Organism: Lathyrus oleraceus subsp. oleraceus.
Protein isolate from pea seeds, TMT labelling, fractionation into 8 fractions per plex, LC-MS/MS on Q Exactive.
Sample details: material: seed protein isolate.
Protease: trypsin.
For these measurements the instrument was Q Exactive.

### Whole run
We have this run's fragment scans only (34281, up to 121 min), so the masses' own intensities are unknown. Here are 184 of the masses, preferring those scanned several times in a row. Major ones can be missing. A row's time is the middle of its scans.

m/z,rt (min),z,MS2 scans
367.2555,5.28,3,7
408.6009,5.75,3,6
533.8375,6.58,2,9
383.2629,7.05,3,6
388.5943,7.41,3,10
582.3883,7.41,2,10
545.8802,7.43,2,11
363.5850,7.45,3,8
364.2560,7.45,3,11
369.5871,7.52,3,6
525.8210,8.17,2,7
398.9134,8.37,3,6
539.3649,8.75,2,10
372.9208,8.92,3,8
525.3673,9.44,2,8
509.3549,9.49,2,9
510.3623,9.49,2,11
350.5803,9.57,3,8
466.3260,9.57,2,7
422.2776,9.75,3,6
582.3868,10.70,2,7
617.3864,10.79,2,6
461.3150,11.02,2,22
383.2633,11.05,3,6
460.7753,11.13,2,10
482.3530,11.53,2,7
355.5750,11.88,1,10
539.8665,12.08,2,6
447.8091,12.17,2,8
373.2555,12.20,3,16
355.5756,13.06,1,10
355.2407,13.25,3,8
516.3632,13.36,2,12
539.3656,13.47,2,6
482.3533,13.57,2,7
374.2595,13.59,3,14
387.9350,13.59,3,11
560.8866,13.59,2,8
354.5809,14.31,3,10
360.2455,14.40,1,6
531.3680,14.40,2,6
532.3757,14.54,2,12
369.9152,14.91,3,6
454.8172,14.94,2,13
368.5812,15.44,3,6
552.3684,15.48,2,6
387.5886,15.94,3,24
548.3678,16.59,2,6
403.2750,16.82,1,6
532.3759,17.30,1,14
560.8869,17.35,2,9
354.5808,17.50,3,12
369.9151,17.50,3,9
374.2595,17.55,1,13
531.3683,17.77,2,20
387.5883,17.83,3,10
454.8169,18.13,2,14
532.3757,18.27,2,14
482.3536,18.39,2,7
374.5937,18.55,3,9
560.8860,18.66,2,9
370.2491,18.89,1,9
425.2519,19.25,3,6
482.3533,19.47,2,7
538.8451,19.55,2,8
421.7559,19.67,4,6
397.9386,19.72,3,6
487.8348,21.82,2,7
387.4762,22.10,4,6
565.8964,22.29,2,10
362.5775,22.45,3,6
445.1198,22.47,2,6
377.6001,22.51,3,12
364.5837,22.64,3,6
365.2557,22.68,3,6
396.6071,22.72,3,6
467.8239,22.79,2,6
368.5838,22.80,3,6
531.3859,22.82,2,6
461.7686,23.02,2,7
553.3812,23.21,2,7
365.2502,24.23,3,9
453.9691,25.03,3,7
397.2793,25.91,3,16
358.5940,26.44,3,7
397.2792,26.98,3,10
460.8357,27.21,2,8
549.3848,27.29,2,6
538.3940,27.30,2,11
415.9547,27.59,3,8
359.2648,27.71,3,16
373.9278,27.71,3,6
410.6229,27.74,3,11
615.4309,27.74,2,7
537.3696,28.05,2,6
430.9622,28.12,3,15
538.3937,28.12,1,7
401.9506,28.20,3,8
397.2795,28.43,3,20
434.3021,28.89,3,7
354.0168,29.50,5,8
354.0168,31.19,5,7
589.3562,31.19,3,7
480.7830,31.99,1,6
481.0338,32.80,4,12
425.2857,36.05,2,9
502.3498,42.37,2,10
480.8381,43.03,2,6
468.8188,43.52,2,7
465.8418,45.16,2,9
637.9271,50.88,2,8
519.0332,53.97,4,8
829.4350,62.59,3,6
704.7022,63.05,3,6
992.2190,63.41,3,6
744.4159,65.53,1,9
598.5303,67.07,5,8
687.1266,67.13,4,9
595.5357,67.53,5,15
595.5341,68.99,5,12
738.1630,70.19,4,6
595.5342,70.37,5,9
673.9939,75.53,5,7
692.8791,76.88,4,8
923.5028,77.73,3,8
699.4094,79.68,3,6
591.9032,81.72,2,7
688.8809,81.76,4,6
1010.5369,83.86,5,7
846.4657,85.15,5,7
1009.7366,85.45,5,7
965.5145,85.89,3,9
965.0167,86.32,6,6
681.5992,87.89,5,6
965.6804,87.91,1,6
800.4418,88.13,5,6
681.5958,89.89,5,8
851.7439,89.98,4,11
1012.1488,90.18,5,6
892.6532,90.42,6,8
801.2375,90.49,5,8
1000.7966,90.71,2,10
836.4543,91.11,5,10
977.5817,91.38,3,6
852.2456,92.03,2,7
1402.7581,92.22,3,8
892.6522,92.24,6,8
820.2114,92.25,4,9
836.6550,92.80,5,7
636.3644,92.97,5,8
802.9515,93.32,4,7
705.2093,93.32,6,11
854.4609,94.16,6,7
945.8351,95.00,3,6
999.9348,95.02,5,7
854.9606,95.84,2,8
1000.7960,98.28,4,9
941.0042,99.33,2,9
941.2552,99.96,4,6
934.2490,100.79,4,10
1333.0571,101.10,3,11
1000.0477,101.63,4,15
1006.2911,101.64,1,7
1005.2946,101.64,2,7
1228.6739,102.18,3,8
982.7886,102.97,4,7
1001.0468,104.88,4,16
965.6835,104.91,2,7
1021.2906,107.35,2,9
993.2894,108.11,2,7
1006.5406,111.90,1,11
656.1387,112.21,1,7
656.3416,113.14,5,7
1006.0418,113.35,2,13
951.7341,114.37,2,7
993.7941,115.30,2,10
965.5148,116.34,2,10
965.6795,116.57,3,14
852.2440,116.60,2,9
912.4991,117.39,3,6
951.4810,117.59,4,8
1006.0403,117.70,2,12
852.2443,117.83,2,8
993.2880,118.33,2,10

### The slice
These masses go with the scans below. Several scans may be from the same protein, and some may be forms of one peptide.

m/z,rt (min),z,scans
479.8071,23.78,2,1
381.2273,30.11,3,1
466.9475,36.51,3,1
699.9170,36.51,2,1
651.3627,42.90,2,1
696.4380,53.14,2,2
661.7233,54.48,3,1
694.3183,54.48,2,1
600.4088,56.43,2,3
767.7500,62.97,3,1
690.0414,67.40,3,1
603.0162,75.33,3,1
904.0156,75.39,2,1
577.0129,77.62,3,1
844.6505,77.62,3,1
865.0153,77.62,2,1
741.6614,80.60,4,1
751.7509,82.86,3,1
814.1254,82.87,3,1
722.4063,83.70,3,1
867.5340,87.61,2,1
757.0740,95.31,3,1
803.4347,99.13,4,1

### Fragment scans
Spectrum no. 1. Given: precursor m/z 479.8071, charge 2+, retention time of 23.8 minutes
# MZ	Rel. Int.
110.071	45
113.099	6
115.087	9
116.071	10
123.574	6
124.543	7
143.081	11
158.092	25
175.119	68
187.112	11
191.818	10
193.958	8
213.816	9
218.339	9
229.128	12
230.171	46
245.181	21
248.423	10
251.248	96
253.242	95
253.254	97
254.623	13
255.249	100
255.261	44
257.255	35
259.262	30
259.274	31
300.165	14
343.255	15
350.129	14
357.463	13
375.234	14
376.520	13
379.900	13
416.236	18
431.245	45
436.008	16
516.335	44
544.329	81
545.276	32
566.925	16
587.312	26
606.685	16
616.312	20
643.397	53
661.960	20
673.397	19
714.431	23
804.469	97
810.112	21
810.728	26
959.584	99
Best hit: unidentified

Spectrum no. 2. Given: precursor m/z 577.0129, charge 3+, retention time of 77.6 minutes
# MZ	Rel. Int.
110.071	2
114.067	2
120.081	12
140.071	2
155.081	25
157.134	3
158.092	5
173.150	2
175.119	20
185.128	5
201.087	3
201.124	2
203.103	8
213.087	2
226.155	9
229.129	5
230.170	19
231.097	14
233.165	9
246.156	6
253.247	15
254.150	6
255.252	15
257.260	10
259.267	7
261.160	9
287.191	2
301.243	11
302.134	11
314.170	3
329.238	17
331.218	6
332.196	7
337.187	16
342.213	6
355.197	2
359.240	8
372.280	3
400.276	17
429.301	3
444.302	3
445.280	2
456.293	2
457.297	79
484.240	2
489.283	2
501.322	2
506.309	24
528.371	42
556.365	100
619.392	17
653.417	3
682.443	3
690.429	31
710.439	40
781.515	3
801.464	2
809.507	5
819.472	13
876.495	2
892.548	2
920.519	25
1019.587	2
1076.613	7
Best hit: (+229.16)-VAGVPGVTEALFLAR (99%)
Interpreted peaks: immonium F = 120.081 | int PG = 155.081 | int AL-28 = 157.134 | y_1-17 = 158.092 | y_1 = 175.119 | int AL = 185.128 | int EA = 201.087 | int VT = 201.124 | int TE-28 = 203.103 | int TE-18 = 213.087 | y_2-17 = 229.129 | tag ion = 230.170 | int TE = 231.097 | int LF-28 = 233.165 | y_2 = 246.156 | int GVP = 254.150 | int LF = 261.160 | a_1 = 301.243 | int TEA = 302.134 | int EAL = 314.170 | b_1 = 329.238 | int ALF = 332.196 | y_3-17 = 342.213 | int PGVT = 355.197 | y_3 = 359.240 | a_2 = 372.280 | b_2 = 400.276 | a_3 = 429.301 | int ALFL = 445.280 | b_3 = 457.297 | int PGVTE = 484.240 | y_4-17 = 489.283 | y_4 = 506.309 | a_4 = 528.371 | b_4 = 556.365 | y_5 = 619.392 | b_5 = 653.417 | a_6 = 682.443 | y_6 = 690.429 | b_6 = 710.439 | a_7 = 781.515 | y_7-18 = 801.464 | b_7 = 809.507 | y_7 = 819.472 | b_8-18 = 892.548 | y_8 = 920.519 | y_9 = 1019.587 | y_10 = 1076.613

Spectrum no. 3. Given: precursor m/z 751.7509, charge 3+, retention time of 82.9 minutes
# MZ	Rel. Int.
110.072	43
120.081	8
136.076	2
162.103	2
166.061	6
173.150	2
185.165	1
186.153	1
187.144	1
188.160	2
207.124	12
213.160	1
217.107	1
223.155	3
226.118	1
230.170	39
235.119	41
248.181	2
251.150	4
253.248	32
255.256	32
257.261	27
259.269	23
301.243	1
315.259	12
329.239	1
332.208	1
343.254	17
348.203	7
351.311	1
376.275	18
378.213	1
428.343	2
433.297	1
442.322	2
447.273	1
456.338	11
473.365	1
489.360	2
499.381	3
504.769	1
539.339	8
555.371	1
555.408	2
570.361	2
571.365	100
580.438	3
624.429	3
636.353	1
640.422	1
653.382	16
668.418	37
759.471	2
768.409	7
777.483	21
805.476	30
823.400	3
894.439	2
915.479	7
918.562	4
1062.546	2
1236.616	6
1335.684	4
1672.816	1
Best hit: (+229.16)-IIDPHLVSSFFDNYK(+229.16) (99%)
Interpreted peaks: immonium H = 110.072 | immonium F = 120.081 | immonium Y = 136.076 | int LV-28 = 185.165 | int PH-28 = 207.124 | int LV = 213.160 | int HL-28 = 223.155 | tag ion = 230.170 | int PH = 235.119 | int HL = 251.150 | a_1 = 315.259 | b_1 = 343.254 | int PHL = 348.203 | y_1 = 376.275 | a_2 = 428.343 | int PHLV = 447.273 | b_2 = 456.338 | y_2 = 539.339 | b_3 = 571.365 | y_3-17 = 636.353 | a_4 = 640.422 | y_3 = 653.382 | b_4 = 668.418 | y_4 = 768.409 | a_5 = 777.483 | b_5 = 805.476 | y_5 = 915.479 | b_6 = 918.562 | y_6 = 1062.546 | y_8 = 1236.616 | y_9 = 1335.684

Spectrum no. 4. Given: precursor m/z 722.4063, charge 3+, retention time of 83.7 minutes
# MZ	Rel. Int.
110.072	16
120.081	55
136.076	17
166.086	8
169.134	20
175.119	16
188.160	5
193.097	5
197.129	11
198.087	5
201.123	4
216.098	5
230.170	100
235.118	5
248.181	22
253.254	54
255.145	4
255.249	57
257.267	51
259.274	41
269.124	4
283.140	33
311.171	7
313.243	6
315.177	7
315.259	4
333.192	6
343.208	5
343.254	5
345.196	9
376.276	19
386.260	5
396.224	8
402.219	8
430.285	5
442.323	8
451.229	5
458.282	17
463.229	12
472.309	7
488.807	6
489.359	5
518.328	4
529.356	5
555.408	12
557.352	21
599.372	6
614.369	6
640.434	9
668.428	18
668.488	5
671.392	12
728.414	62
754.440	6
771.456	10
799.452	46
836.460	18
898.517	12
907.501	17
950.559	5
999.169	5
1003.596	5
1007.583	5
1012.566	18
Best hit: (+229.16)-DLVNGAVGGFVAGASILGYR (99%)
Interpreted peaks: immonium F = 120.081 | immonium Y = 136.076 | y_1 = 175.119 | int GAS-18 = 198.087 | int GAS = 216.098 | tag ion = 230.170 | b_1 = 345.196 | a_2 = 430.285 | b_2 = 458.282 | a_3 = 529.356 | b_3 = 557.352 | b_4 = 671.392 | b_5 = 728.414 | a_6 = 771.456 | b_6 = 799.452 | y_8 = 836.460 | b_7 = 898.517 | y_9 = 907.501 | b_9 = 1012.566

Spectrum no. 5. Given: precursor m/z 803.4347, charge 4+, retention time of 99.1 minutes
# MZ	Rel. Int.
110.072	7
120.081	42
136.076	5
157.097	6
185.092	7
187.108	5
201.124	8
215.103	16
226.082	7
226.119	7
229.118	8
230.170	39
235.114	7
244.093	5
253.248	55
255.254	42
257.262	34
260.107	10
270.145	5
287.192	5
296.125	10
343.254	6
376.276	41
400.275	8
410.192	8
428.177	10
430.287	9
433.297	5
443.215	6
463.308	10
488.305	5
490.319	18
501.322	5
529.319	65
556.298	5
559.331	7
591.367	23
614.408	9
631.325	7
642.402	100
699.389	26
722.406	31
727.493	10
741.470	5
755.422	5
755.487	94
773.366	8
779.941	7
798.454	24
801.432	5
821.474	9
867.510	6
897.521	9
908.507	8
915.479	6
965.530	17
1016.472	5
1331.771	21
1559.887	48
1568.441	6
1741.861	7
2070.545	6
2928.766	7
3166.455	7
Best hit: (+229.16)-GLELIPSENFTSLSVMQAVGSVMTNK(+229.16) (90%)
Interpreted peaks: immonium F = 120.081 | int VG = 157.097 | int PS = 185.092 | int SV = 187.108 | int SL = 201.124 | int EN-18 = 226.082 | tag ion = 230.170 | int EN = 244.093 | int MQ = 260.107 | b_1 = 287.192 | y_1 = 376.276 | b_2 = 400.275 | int PSEN = 428.177 | y_2 = 490.319 | a_3 = 501.322 | b_3 = 529.319 | y_3 = 591.367 | a_4 = 614.408 | b_4 = 642.402 | y_4 = 722.406 | a_5 = 727.493 | b_5 = 755.487 | y_5 = 821.474 | y_6 = 908.507 | y_7 = 965.530

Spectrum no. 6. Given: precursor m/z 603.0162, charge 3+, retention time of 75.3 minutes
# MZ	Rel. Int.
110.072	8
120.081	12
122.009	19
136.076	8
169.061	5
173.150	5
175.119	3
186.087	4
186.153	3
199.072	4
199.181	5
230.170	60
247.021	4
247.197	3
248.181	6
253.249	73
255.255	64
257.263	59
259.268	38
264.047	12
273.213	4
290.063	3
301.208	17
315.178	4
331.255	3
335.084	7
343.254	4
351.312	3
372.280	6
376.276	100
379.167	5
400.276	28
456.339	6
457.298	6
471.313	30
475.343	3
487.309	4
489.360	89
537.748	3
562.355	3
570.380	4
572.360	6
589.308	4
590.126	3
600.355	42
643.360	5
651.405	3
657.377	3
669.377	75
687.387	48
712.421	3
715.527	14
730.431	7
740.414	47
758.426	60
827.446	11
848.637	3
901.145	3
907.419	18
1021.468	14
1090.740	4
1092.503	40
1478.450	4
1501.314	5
Best hit: [+229.1629]-AVAESAC[+45.9877]NALLLK[+229.1629] (90%)
Interpreted peaks: int NA = 186.087 | tag ion = 230.170 | int C[+45.9877]N = 264.047 | a_1 = 273.213 | b_1 = 301.208 | int AC[+45.9877]N = 335.084 | a_2 = 372.280 | y_1 = 376.276 | b_2 = 400.276 | b_3 = 471.313 | y_2 = 489.360 | a_4 = 572.360 | b_4 = 600.355 | b_5-18 = 669.377 | b_5 = 687.387 | y_4 = 715.527 | a_6 = 730.431 | b_6-18 = 740.414 | b_6 = 758.426 | b_7 = 907.419 | b_8 = 1021.468 | b_9 = 1092.503

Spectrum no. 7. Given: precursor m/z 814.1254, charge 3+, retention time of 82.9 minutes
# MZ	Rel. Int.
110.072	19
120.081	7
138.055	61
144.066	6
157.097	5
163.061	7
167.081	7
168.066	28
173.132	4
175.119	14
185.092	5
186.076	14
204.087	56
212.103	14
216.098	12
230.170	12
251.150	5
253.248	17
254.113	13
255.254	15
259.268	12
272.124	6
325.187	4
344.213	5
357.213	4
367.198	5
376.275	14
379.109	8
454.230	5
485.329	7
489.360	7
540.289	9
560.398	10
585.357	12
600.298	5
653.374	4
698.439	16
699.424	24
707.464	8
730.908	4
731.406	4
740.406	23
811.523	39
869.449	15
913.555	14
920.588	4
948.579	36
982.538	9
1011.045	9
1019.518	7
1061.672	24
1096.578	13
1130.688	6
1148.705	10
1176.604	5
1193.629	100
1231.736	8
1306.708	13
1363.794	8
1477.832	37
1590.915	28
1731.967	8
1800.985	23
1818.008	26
Best hit: (+229.16)-GVVVDLTPGPSSM(+15.99)FTFALK(+229.16) (90%)
Interpreted peaks: immonium F = 120.081 | tag ion = 230.170 | y_1 = 376.275 | b_3 = 485.329 | y_2 = 489.360 | y_3 = 560.398 | b_5 = 699.424 | y_4 = 707.464 | b_7 = 913.555

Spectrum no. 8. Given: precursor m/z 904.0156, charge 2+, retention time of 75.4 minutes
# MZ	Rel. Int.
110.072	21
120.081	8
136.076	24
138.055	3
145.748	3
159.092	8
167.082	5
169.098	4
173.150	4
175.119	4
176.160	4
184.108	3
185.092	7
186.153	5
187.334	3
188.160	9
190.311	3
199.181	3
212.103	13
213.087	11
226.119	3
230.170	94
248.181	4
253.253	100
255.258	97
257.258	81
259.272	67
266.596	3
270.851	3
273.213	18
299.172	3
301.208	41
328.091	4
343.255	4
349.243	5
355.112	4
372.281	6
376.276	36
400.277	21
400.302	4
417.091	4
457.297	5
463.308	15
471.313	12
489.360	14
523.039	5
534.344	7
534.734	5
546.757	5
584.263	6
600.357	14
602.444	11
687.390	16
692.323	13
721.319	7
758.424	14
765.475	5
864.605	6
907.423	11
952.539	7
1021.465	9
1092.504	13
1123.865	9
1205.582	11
The same neutral mass as scan 6, in a different charge state and at about the same time. The peaks in common include that scan's b_4, b_5, b_6, b_7, b_8, b_9, y_1 and y_2.
Best hit: [+229.1629]-AVAESAC[+45.9877]NALLLK[+229.1629] (90%)
Interpreted peaks: tag ion = 230.170 | a_1 = 273.213 | int NAL = 299.172 | b_1 = 301.208 | a_2 = 372.281 | y_1 = 376.276 | b_2 = 400.277 | b_3 = 471.313 | y_2 = 489.360 | b_4 = 600.357 | y_3 = 602.444 | b_5 = 687.390 | b_6 = 758.424 | b_7 = 907.423 | b_8 = 1021.465 | b_9 = 1092.504 | b_10 = 1205.582

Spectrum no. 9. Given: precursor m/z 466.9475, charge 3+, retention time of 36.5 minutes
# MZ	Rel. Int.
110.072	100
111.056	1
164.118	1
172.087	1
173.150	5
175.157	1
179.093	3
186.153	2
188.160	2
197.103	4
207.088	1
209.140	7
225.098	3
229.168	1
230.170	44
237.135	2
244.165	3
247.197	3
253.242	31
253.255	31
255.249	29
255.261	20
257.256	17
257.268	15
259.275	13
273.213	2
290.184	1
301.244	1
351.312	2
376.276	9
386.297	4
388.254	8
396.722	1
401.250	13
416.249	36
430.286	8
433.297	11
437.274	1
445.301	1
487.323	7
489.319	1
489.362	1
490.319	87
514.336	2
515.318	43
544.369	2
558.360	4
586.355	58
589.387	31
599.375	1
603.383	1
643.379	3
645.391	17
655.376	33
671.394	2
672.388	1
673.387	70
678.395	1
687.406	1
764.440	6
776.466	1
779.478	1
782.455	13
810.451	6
Best hit: (+229.16)-WVASHVGGK(+229.16) (99%)
Interpreted peaks: immonium H = 110.072 | int SH-28 = 197.103 | int SH-18 = 207.088 | int HV-28 = 209.140 | int SH = 225.098 | tag ion = 230.170 | int HV = 237.135 | y_1 = 376.276 | a_1 = 388.254 | b_5-18(2+) = 396.722 | b_1 = 416.249 | y_2 = 433.297 | a_2 = 487.323 | y_3 = 490.319 | b_2 = 515.318 | a_3 = 558.360 | b_3 = 586.355 | y_4 = 589.387 | a_4 = 645.391 | b_4-18 = 655.376 | b_4 = 673.387 | a_5 = 782.455 | b_5 = 810.451

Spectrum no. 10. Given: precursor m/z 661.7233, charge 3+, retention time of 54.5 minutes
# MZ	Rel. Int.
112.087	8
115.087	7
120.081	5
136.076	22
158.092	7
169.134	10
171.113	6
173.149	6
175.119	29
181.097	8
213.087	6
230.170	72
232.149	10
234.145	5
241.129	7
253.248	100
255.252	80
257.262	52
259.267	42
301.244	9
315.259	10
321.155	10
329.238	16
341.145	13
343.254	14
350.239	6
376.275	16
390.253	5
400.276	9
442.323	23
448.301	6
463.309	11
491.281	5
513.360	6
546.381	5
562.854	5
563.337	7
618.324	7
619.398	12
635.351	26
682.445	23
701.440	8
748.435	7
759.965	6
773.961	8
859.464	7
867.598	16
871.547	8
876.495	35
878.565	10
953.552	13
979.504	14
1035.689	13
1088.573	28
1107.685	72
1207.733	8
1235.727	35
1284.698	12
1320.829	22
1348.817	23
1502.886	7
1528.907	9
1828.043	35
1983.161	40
Best hit: (+229.16)-VLTRPVPDQLPTVYR (99%)
Interpreted peaks: immonium R-17 = 112.087 | immonium Y = 136.076 | y_1-17 = 158.092 | y_1 = 175.119 | tag ion = 230.170 | a_1 = 301.244 | y_2-17 = 321.155 | b_1 = 329.238 | int PDQ = 341.145 | b_4(2+) = 350.239 | b_5-17(2+) = 390.253 | b_2 = 442.323 | b_6(2+) = 448.301 | y_5-17 = 618.324 | y_5 = 635.351 | b_4-17 = 682.445 | y_6 = 748.435 | b_12(2+) = 773.961 | y_7-17 = 859.464 | y_7 = 876.495 | b_6-17 = 878.565 | y_9 = 1088.573 | a_9 = 1207.733 | b_9 = 1235.727 | y_11 = 1284.698 | a_10 = 1320.829 | b_10 = 1348.817 | b_12-18 = 1528.907 | parent = 1983.161

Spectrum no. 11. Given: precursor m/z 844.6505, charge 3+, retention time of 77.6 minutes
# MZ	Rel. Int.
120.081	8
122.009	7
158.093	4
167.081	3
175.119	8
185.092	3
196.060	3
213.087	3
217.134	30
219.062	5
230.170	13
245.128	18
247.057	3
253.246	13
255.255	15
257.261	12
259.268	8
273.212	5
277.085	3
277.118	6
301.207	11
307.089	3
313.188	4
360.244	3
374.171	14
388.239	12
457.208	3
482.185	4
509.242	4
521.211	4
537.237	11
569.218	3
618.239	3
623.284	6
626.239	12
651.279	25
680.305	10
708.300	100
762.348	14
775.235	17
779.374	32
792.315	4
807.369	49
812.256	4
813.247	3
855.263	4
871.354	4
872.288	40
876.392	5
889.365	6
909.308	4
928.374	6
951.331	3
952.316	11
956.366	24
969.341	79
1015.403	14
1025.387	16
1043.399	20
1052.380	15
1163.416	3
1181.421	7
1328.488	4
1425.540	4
Best hit: [+229.1629]-ASC[+45.9877]NGVC[+45.9877]SPFEM[+15.9949]PPC[+45.9877]GSSAC[+45.9877]R (75%) / [+229.1629]-ASC[+45.9877]NGVC[+45.9877]SP[+15.9949]FEMPPC[+45.9877]GSSAC[+45.9877]R (15%)
Localization is not certain.
Interpreted peaks, taking the likeliest candidate: immonium F = 120.081 | y_1-17 = 158.093 | int SP-18 = 167.081 | y_1 = 175.119 | int SP = 185.092 | int PF-28 = 217.134 | int PC[+45.9877]-28 = 219.062 | tag ion = 230.170 | int PF = 245.128 | int PC[+45.9877] = 247.057 | a_1 = 273.212 | int EM[+15.9949] = 277.085 | int FE = 277.118 | b_1 = 301.207 | y_2-17 = 307.089 | a_2 = 360.244 | int PFE = 374.171 | b_2 = 388.239 | y_4 = 482.185 | a_3 = 509.242 | b_3 = 537.237 | y_5 = 569.218 | a_4 = 623.284 | y_6 = 626.239 | b_4 = 651.279 | a_5 = 680.305 | b_5 = 708.300 | y_7 = 775.235 | a_6 = 779.374 | b_6 = 807.369 | y_8-17 = 855.263 | y_8 = 872.288 | a_7 = 928.374 | y_9-18 = 951.331 | y_9-17 = 952.316 | b_7 = 956.366 | y_9 = 969.341 | a_8 = 1015.403 | b_8-18 = 1025.387 | b_8 = 1043.399 | y_10-64 = 1052.380 | y_11-64 = 1181.421 | y_12-64 = 1328.488 | y_13-64 = 1425.540

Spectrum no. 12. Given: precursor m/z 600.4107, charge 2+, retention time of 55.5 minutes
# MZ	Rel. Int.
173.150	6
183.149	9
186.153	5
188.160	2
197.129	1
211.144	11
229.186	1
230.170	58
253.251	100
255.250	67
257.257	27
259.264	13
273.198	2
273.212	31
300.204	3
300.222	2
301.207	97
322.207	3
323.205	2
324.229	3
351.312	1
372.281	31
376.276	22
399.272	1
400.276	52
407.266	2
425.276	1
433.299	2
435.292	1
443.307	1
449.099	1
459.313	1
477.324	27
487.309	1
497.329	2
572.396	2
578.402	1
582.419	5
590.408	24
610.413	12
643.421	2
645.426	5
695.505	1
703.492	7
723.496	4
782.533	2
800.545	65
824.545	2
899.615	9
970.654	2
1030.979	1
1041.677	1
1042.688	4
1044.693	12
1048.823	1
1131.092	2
Best hit: (+229.16)-AVPLLTK(+229.16) (99%)
Interpreted peaks: int PL-28 = 183.149 | int VP = 197.129 | int PL = 211.144 | tag ion = 230.170 | a_1 = 273.212 | b_1 = 301.207 | int PLL = 324.229 | a_2 = 372.281 | y_1 = 376.276 | b_2 = 400.276 | int PLLT = 425.276 | y_2-18 = 459.313 | y_2 = 477.324 | b_3 = 497.329 | y_3-18 = 572.396 | a_4 = 582.419 | y_3 = 590.408 | b_4 = 610.413 | a_5 = 695.505 | y_4 = 703.492 | b_5 = 723.496 | y_5-18 = 782.533 | y_5 = 800.545 | b_6 = 824.545 | y_6 = 899.615

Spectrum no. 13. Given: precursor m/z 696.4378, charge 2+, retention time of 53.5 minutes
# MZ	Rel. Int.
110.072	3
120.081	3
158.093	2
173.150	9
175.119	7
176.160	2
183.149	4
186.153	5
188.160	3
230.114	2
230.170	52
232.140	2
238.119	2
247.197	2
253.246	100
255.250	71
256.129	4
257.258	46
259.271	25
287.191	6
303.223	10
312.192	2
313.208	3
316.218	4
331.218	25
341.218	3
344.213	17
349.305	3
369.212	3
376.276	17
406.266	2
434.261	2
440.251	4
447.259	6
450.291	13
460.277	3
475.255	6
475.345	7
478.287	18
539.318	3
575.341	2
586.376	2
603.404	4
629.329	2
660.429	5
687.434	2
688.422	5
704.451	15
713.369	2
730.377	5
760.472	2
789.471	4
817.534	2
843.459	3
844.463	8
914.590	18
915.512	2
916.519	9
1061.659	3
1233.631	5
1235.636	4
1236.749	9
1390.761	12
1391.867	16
Best hit: (+229.16)-TFPITQVK(+229.16) (99%)
Interpreted peaks: immonium F = 120.081 | tag ion = 230.170 | a_1 = 303.223 | int PIT = 312.192 | b_1 = 331.218 | y_4-17(2+) = 344.213 | y_1 = 376.276 | int PITQ = 440.251 | a_2 = 450.291 | b_2-18 = 460.277 | y_2 = 475.345 | b_2 = 478.287 | int PITQV = 539.318 | b_3 = 575.341 | y_3-17 = 586.376 | y_3 = 603.404 | a_4 = 660.429 | parent-18(2+) = 687.434 | b_4 = 688.422 | y_4 = 704.451 | b_5 = 789.471 | y_5 = 817.534 | y_6 = 914.590 | y_7 = 1061.659 | parent = 1391.867
Looks chimeric with: (+229.16)-NMPGTIIAMGR [z=2] - y_1 = 175.119 | y_2 = 232.140 | b_2 = 475.255 | b_4 = 629.329 | b_5 = 730.377 | b_6 = 843.459 | y_9 = 915.512

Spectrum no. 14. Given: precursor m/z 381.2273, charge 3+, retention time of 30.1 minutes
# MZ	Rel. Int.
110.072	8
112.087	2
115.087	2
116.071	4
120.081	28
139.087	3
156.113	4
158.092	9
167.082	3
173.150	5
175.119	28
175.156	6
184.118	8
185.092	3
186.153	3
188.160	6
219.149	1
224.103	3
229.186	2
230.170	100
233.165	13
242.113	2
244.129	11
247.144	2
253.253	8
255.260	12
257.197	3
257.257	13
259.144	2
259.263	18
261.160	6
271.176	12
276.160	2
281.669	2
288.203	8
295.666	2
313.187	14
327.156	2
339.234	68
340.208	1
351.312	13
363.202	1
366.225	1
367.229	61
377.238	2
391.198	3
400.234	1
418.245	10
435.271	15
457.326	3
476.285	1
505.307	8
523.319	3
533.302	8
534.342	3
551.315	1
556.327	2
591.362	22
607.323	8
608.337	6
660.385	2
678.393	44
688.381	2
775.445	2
Best hit: (+229.16)-HPSGVFLR (99%)
Interpreted peaks: immonium H = 110.072 | immonium R-17 = 112.087 | immonium F = 120.081 | y_1-17 = 158.092 | int PS-18 = 167.082 | y_1 = 175.119 | b_1(2+) = 184.118 | int PS = 185.092 | int VF-28 = 219.149 | int PSG-18 = 224.103 | tag ion = 230.170 | int FL-28 = 233.165 | int PSG = 242.113 | int SGV = 244.129 | int VF = 247.144 | int FL = 261.160 | y_2-17 = 271.176 | b_3(2+) = 276.160 | y_2 = 288.203 | b_4-18(2+) = 295.666 | a_1 = 339.234 | b_1 = 367.229 | int SGVF = 391.198 | y_3-17 = 418.245 | y_3 = 435.271 | a_3 = 523.319 | b_3-18 = 533.302 | y_4 = 534.342 | b_3 = 551.315 | y_5 = 591.362 | b_4 = 608.337 | y_6-18 = 660.385 | y_6 = 678.393 | y_7 = 775.445

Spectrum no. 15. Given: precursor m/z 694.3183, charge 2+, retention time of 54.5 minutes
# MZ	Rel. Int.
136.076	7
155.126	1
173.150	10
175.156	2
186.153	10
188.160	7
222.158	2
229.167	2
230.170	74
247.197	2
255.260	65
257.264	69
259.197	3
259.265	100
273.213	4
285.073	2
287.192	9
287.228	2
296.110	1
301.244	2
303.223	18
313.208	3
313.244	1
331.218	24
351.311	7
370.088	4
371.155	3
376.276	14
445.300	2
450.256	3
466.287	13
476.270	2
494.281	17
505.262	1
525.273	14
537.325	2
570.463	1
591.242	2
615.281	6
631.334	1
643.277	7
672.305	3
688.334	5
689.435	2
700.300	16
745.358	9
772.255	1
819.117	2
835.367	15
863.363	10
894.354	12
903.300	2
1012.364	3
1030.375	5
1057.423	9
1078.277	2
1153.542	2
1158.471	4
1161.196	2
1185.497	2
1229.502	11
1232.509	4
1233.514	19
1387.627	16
Best hit: [+229.1629]-TYC[+45.9877]GYC[+45.9877]K[+229.1629] (90%)
Interpreted peaks: immonium Y = 136.076 | tag ion = 230.170 | a_1 = 303.223 | b_1 = 331.218 | int YC[+45.9877]G = 370.088 | y_1 = 376.276 | a_2 = 466.287 | b_2-18 = 476.270 | b_2 = 494.281 | y_2 = 525.273 | a_3 = 615.281 | b_3 = 643.277 | a_4 = 672.305 | y_3 = 688.334 | b_4 = 700.300 | y_4 = 745.358 | a_5 = 835.367 | b_5 = 863.363 | y_5 = 894.354 | b_6 = 1012.364 | y_6 = 1057.423 | parent = 1387.627

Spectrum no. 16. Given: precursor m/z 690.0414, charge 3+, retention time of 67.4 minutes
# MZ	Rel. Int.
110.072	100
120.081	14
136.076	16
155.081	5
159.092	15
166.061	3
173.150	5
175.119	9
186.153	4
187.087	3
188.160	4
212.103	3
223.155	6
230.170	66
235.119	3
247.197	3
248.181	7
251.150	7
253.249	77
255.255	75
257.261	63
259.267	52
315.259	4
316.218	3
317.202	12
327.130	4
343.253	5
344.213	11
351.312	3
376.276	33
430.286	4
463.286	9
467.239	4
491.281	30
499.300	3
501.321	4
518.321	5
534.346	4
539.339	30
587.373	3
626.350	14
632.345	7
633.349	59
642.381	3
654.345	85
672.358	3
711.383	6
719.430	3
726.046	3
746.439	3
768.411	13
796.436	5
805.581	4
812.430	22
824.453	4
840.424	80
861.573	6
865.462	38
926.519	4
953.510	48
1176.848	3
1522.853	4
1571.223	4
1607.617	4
Best hit: (+229.16)-NFYWLHLPGGDYK(+229.16) (99%)
Interpreted peaks: immonium H = 110.072 | immonium F = 120.081 | immonium Y = 136.076 | int PG = 155.081 | immonium W = 159.092 | int PGG = 212.103 | int LH-28 = 223.155 | tag ion = 230.170 | int LH = 251.150 | a_1 = 316.218 | int PGGD = 327.130 | b_1 = 344.213 | y_1 = 376.276 | a_2 = 463.286 | b_2 = 491.281 | y_2 = 539.339 | a_3 = 626.350 | b_3 = 654.345 | y_4 = 711.383 | y_5 = 768.411 | a_4 = 812.430 | b_4 = 840.424 | y_6 = 865.462 | b_5 = 953.510

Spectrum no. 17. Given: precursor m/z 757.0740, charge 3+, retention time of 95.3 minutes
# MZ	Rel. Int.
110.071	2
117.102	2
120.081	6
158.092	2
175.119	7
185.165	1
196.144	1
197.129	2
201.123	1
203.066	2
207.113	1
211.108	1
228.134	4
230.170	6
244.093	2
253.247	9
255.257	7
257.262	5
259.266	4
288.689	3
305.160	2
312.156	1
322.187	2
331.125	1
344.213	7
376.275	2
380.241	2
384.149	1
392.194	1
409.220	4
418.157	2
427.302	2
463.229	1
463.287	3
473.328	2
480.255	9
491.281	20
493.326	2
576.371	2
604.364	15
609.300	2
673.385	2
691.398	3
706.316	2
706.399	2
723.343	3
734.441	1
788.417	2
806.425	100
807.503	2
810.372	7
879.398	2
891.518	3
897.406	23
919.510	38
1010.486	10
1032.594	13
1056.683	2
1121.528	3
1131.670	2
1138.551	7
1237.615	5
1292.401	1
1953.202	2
Best hit: (+229.16)-NFISDIIVQLSSNEASFR (99%)
Interpreted peaks: immonium F = 120.081 | y_1-17 = 158.092 | y_1 = 175.119 | int IS = 201.123 | int SD = 203.066 | int VQ = 228.134 | tag ion = 230.170 | int NE = 244.093 | y_2-17 = 305.160 | y_2 = 322.187 | int SNE = 331.125 | b_1 = 344.213 | y_3-17 = 392.194 | y_3 = 409.220 | int SSNE = 418.157 | y_4-17 = 463.229 | a_2 = 463.287 | y_4 = 480.255 | b_2 = 491.281 | a_3 = 576.371 | b_3 = 604.364 | y_5 = 609.300 | b_4-18 = 673.385 | b_4 = 691.398 | y_6-17 = 706.316 | y_6 = 723.343 | b_5-18 = 788.417 | b_5 = 806.425 | y_7 = 810.372 | y_8-18 = 879.398 | a_6 = 891.518 | y_8 = 897.406 | b_6 = 919.510 | y_9 = 1010.486 | b_7 = 1032.594 | y_10-17 = 1121.528 | b_8 = 1131.670 | y_10 = 1138.551 | y_11 = 1237.615

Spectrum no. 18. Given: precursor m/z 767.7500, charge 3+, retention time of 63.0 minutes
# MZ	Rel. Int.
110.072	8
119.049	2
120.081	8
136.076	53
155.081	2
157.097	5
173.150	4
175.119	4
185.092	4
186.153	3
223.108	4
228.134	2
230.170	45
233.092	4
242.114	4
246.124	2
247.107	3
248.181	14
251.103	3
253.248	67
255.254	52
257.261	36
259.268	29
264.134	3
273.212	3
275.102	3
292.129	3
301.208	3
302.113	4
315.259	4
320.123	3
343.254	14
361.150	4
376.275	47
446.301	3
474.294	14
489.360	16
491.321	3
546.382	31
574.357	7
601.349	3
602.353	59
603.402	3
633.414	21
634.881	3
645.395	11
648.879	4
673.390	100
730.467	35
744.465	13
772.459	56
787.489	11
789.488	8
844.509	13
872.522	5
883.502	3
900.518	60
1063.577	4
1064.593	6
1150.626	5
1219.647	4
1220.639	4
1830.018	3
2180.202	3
Best hit: (+229.16)-LMQAVQYSSYGGGPSGLK(+229.16) (99%)
Interpreted peaks: immonium Y = 136.076 | int GP = 155.081 | int PS-28 = 157.097 | int PS = 185.092 | int YS-28 = 223.108 | int VQ = 228.134 | tag ion = 230.170 | int YS-18 = 233.092 | int GPS = 242.114 | int YS = 251.103 | int QY-28 = 264.134 | int QY = 292.129 | a_1 = 315.259 | b_1 = 343.254 | y_1 = 376.275 | a_2 = 446.301 | b_2 = 474.294 | y_2 = 489.360 | y_3 = 546.382 | a_3 = 574.357 | b_3 = 602.353 | y_4 = 633.414 | a_4 = 645.395 | b_4 = 673.390 | y_5 = 730.467 | a_5 = 744.465 | b_5 = 772.459 | y_6 = 787.489 | y_7 = 844.509 | a_6 = 872.522 | b_6 = 900.518 | b_7 = 1063.577 | y_9 = 1064.593

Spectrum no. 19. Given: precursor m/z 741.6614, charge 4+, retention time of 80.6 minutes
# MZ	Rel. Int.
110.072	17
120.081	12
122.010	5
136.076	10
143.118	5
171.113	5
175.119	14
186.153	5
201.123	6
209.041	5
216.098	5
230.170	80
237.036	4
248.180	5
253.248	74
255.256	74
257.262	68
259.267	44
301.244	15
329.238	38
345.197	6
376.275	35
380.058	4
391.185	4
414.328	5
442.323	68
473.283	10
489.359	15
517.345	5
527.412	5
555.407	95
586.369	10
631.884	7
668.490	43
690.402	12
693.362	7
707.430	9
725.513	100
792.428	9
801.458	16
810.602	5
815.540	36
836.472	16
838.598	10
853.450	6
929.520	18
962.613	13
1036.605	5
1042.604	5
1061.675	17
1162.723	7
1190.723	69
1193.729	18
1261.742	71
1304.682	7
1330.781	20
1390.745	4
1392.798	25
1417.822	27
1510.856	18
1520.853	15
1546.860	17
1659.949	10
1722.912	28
Best hit: (+229.16)-LK(+229.16)DFVEAMQSDAQIQSQIANLR (90%)
Interpreted peaks: immonium F = 120.081 | y_1 = 175.119 | tag ion = 230.170 | y_4 = 473.283 | y_5 = 586.369 | y_7 = 801.458 | b_3 = 815.540 | b_11-17(2+) = 853.450 | y_8 = 929.520 | b_4 = 962.613 | y_9 = 1042.604 | b_5 = 1061.675 | a_6 = 1162.723 | b_6 = 1190.723 | b_7 = 1261.742 | b_8 = 1392.798 | b_9 = 1520.853 | b_11 = 1722.912

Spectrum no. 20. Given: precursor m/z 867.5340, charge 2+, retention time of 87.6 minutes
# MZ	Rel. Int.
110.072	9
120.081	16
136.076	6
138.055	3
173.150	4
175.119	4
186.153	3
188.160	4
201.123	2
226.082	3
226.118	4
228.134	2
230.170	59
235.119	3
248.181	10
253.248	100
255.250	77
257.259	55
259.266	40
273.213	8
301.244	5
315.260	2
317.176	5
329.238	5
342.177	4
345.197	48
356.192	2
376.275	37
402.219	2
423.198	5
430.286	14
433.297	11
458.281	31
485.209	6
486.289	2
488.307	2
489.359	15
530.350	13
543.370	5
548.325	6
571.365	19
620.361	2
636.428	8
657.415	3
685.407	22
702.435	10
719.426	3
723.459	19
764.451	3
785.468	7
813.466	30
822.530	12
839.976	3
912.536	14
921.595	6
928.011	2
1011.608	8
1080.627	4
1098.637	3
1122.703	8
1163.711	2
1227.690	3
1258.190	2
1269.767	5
Best hit: (+229.16)-N(+0.98)LLNQVVSFIK(+229.16) (99%)
Interpreted peaks: immonium F = 120.081 | tag ion = 230.170 | int NQV = 342.177 | b_1 = 345.197 | int LNQ = 356.192 | y_1 = 376.275 | a_2 = 430.286 | b_2 = 458.281 | y_2 = 489.359 | a_3 = 543.370 | b_3 = 571.365 | y_3 = 636.428 | a_4 = 657.415 | b_4 = 685.407 | y_4 = 723.459 | a_5 = 785.468 | b_5 = 813.466 | y_5 = 822.530 | b_6 = 912.536 | y_6 = 921.595 | b_7 = 1011.608 | b_8-18 = 1080.627 | b_8 = 1098.637 | b_9-18 = 1227.690

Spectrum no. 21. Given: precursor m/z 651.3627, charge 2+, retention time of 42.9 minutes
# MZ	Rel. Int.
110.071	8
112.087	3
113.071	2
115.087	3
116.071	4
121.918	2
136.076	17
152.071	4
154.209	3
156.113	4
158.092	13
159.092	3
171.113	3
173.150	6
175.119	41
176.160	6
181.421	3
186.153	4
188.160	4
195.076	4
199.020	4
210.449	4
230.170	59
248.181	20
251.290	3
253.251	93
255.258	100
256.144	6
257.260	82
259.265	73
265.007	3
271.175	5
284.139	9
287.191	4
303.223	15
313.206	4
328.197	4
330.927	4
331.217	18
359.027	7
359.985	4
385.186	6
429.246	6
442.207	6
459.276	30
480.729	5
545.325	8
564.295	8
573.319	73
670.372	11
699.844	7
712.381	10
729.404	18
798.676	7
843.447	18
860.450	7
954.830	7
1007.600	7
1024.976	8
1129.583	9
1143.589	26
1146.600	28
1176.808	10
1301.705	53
Best hit: (+229.16)-TQNPWTGLR (75%)
Interpreted peaks: immonium R-17 = 112.087 | y_1-17 = 158.092 | immonium W = 159.092 | y_1 = 175.119 | tag ion = 230.170 | y_2-17 = 271.175 | a_1 = 303.223 | y_3-17 = 328.197 | b_1 = 331.217 | int PWT = 385.186 | y_4-17 = 429.246 | int PWTG = 442.207 | b_2 = 459.276 | a_3 = 545.325 | b_3 = 573.319 | b_4 = 670.372 | y_6-17 = 712.381 | y_6 = 729.404 | y_7 = 843.447

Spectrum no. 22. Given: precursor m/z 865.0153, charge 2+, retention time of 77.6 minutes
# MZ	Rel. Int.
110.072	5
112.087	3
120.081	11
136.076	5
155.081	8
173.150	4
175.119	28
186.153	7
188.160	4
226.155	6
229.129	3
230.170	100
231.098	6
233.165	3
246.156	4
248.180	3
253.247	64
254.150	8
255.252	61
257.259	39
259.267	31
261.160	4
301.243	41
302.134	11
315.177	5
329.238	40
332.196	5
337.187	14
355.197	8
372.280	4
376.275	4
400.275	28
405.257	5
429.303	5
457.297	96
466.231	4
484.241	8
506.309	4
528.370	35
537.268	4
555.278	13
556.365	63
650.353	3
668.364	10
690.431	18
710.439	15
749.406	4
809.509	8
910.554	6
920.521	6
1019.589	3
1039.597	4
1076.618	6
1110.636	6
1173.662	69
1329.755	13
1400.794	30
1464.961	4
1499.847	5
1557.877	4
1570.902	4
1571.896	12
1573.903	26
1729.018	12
Same neutral mass as scan 2, in a different charge state and at about the same time. Recurring here: that scan's b_7, y_1, y_2, y_4, y_6, y_8, y_9 and y_10.
Best hit: (+229.16)-VAGVPGVTEALFLAR (99%)
Interpreted peaks: immonium R-17 = 112.087 | immonium F = 120.081 | int PG = 155.081 | y_1 = 175.119 | y_2-17 = 229.129 | tag ion = 230.170 | int TE = 231.098 | int LF-28 = 233.165 | y_2 = 246.156 | int GVP = 254.150 | int LF = 261.160 | a_1 = 301.243 | int TEA = 302.134 | b_1 = 329.238 | int ALF = 332.196 | int PGVT = 355.197 | a_2 = 372.280 | b_2 = 400.275 | a_3 = 429.303 | b_3 = 457.297 | int PGVTE = 484.241 | y_4 = 506.309 | a_4 = 528.370 | int PGVTEA = 555.278 | b_4 = 556.365 | y_6 = 690.431 | b_6 = 710.439 | b_7 = 809.509 | b_8 = 910.554 | y_8 = 920.521 | y_9 = 1019.589 | b_9 = 1039.597 | y_10 = 1076.618 | b_10 = 1110.636 | y_11 = 1173.662 | y_13 = 1329.755 | y_14 = 1400.794 | parent = 1729.018

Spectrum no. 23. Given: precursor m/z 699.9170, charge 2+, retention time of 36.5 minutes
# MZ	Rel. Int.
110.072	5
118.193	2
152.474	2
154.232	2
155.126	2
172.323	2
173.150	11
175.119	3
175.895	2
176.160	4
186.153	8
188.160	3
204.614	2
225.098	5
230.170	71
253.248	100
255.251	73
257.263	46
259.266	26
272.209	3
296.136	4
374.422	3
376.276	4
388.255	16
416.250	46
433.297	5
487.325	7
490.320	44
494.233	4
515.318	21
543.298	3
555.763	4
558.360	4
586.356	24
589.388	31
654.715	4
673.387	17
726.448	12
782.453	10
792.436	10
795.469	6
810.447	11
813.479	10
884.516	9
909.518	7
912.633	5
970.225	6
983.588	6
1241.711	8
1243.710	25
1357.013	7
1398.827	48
Same neutral mass as scan 9, in a different charge state and at about the same time. The peaks in common include that scan's b_2, b_3, b_4, b_5, y_1, y_2, y_3 and y_4.
Best hit: (+229.16)-WVASHVGGK(+229.16) (99%)
Interpreted peaks: immonium H = 110.072 | tag ion = 230.170 | int ASH = 296.136 | y_1 = 376.276 | a_1 = 388.255 | b_1 = 416.250 | y_2 = 433.297 | a_2 = 487.325 | y_3 = 490.320 | b_2 = 515.318 | a_3 = 558.360 | b_3 = 586.356 | y_4 = 589.388 | b_4 = 673.387 | y_5 = 726.448 | a_5 = 782.453 | b_5-18 = 792.436 | y_6-18 = 795.469 | b_5 = 810.447 | y_6 = 813.479 | y_7 = 884.516 | b_6 = 909.518 | y_8 = 983.588 | parent = 1398.827

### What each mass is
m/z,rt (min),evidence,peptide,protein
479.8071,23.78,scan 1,unassigned,-
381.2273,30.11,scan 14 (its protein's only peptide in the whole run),(+229.16)-HPSGVFLR,Albumin-1 B (P62927) (rests on one peptide)
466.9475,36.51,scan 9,(+229.16)-WVASHVGGK(+229.16),Alpha/beta hydrolase fold-3 domain-containing protein (A0A9D4VQ65)
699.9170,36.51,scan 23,(+229.16)-WVASHVGGK(+229.16),Alpha/beta hydrolase fold-3 domain-containing protein (A0A9D4VQ65)
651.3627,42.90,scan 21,(+229.16)-TQNPWTGLR (uncertain),"Lysosomal beta A mannosidase (A0A9D5A8K4), if the peptide is right"
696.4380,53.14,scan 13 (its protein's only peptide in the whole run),(+229.16)-TFPITQVK(+229.16),Enoyl reductase (ER) domain-containing protein (A0A9D4X1B6) (rests on one peptide)
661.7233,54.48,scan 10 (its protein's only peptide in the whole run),(+229.16)-VLTRPVPDQLPTVYR,Prohibitin (A0A9D4VPM9) (rests on one peptide)
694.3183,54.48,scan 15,[+229.1629]-TYC[+45.9877]GYC[+45.9877]K[+229.1629],Glutaredoxin (A0A9D5AG68)
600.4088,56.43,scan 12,(+229.16)-AVPLLTK(+229.16),60S ribosomal protein L32-1 (A0A9D4XZ51)
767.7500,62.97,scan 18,(+229.16)-LMQAVQYSSYGGGPSGLK(+229.16),Enoyl reductase (ER) domain-containing protein (A0A9D5A093)
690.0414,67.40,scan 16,(+229.16)-NFYWLHLPGGDYK(+229.16),Lysosomal beta A mannosidase (A0A9D5A8K4)
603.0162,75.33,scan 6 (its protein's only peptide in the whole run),[+229.1629]-AVAESAC[+45.9877]NALLLK[+229.1629],phosphopyruvate hydratase (A0A9D4Y9L9) (rests on one peptide)
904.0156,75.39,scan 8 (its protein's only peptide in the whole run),[+229.1629]-AVAESAC[+45.9877]NALLLK[+229.1629],phosphopyruvate hydratase (A0A9D4Y9L9) (rests on one peptide)
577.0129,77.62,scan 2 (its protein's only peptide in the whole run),(+229.16)-VAGVPGVTEALFLAR,Cytoplasmic 60S subunit biogenesis factor REI1 1 (A0A9D5A5X3) (rests on one peptide)
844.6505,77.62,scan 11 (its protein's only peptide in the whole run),[+229.1629]-ASC[+45.9877]NGVC[+45.9877]SPFEM[+15.9949]PPC[+45.9877]GSSAC[+45.9877]R (site uncertain),Albumin-1 B (P62927) (rests on one peptide)
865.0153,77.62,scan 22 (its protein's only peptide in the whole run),(+229.16)-VAGVPGVTEALFLAR,Cytoplasmic 60S subunit biogenesis factor REI1 1 (A0A9D5A5X3) (rests on one peptide)
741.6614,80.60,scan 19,(+229.16)-LK(+229.16)DFVEAMQSDAQIQSQIANLR,Serine hydroxymethyltransferase (A0A9D4YA55)
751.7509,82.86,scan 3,(+229.16)-IIDPHLVSSFFDNYK(+229.16),Lysosomal beta A mannosidase (A0A9D5A8K4)
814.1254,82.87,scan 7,(+229.16)-GVVVDLTPGPSSM(+15.99)FTFALK(+229.16),Enoyl reductase (ER) domain-containing protein (A0A9D5A093)
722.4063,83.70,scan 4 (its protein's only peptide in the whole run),(+229.16)-DLVNGAVGGFVAGASILGYR,Uncharacterized protein (A0A9D5AWI5) (rests on one peptide)
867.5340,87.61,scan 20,(+229.16)-N(+0.98)LLNQVVSFIK(+229.16),a variant or close relative of Alpha/beta hydrolase fold-3 domain-containing protein (A0A9D4VQ65)
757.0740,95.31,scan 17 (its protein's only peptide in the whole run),(+229.16)-NFISDIIVQLSSNEASFR,Exportin-1 (A0A9D4VSI0) (rests on one peptide)
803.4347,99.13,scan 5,(+229.16)-GLELIPSENFTSLSVMQAVGSVMTNK(+229.16),Serine hydroxymethyltransferase (A0A9D4YA55)

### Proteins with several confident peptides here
- Scans 3 and 16: 2 peptides of Lysosomal beta A mannosidase (KIW84_064049, A0A9D5A8K4). These scans cover residues 212-226 and 782-794 of its 972 residues. Scan 21 may belong here too.
- Scans 5 and 19: 2 peptides of Serine hydroxymethyltransferase (KIW84_022037, A0A9D4YA55). These scans cover residues 73-98 and 469-490 of its 514 residues.
- Scans 7 and 18: 2 peptides of Enoyl reductase (ER) domain-containing protein (KIW84_074707, A0A9D5A093). These scans cover residues 5-22 and 246-264 of its 330 residues.
- Scans 9, 20 and 23: 2 peptides of Alpha/beta hydrolase fold-3 domain-containing protein (KIW84_073173, A0A9D4VQ65) or of its close relatives.
- Scans 11 and 14: 2 peptides of Albumin-1 B (P62927). These scans cover residues 27-47 and 60-67 of its 130 residues.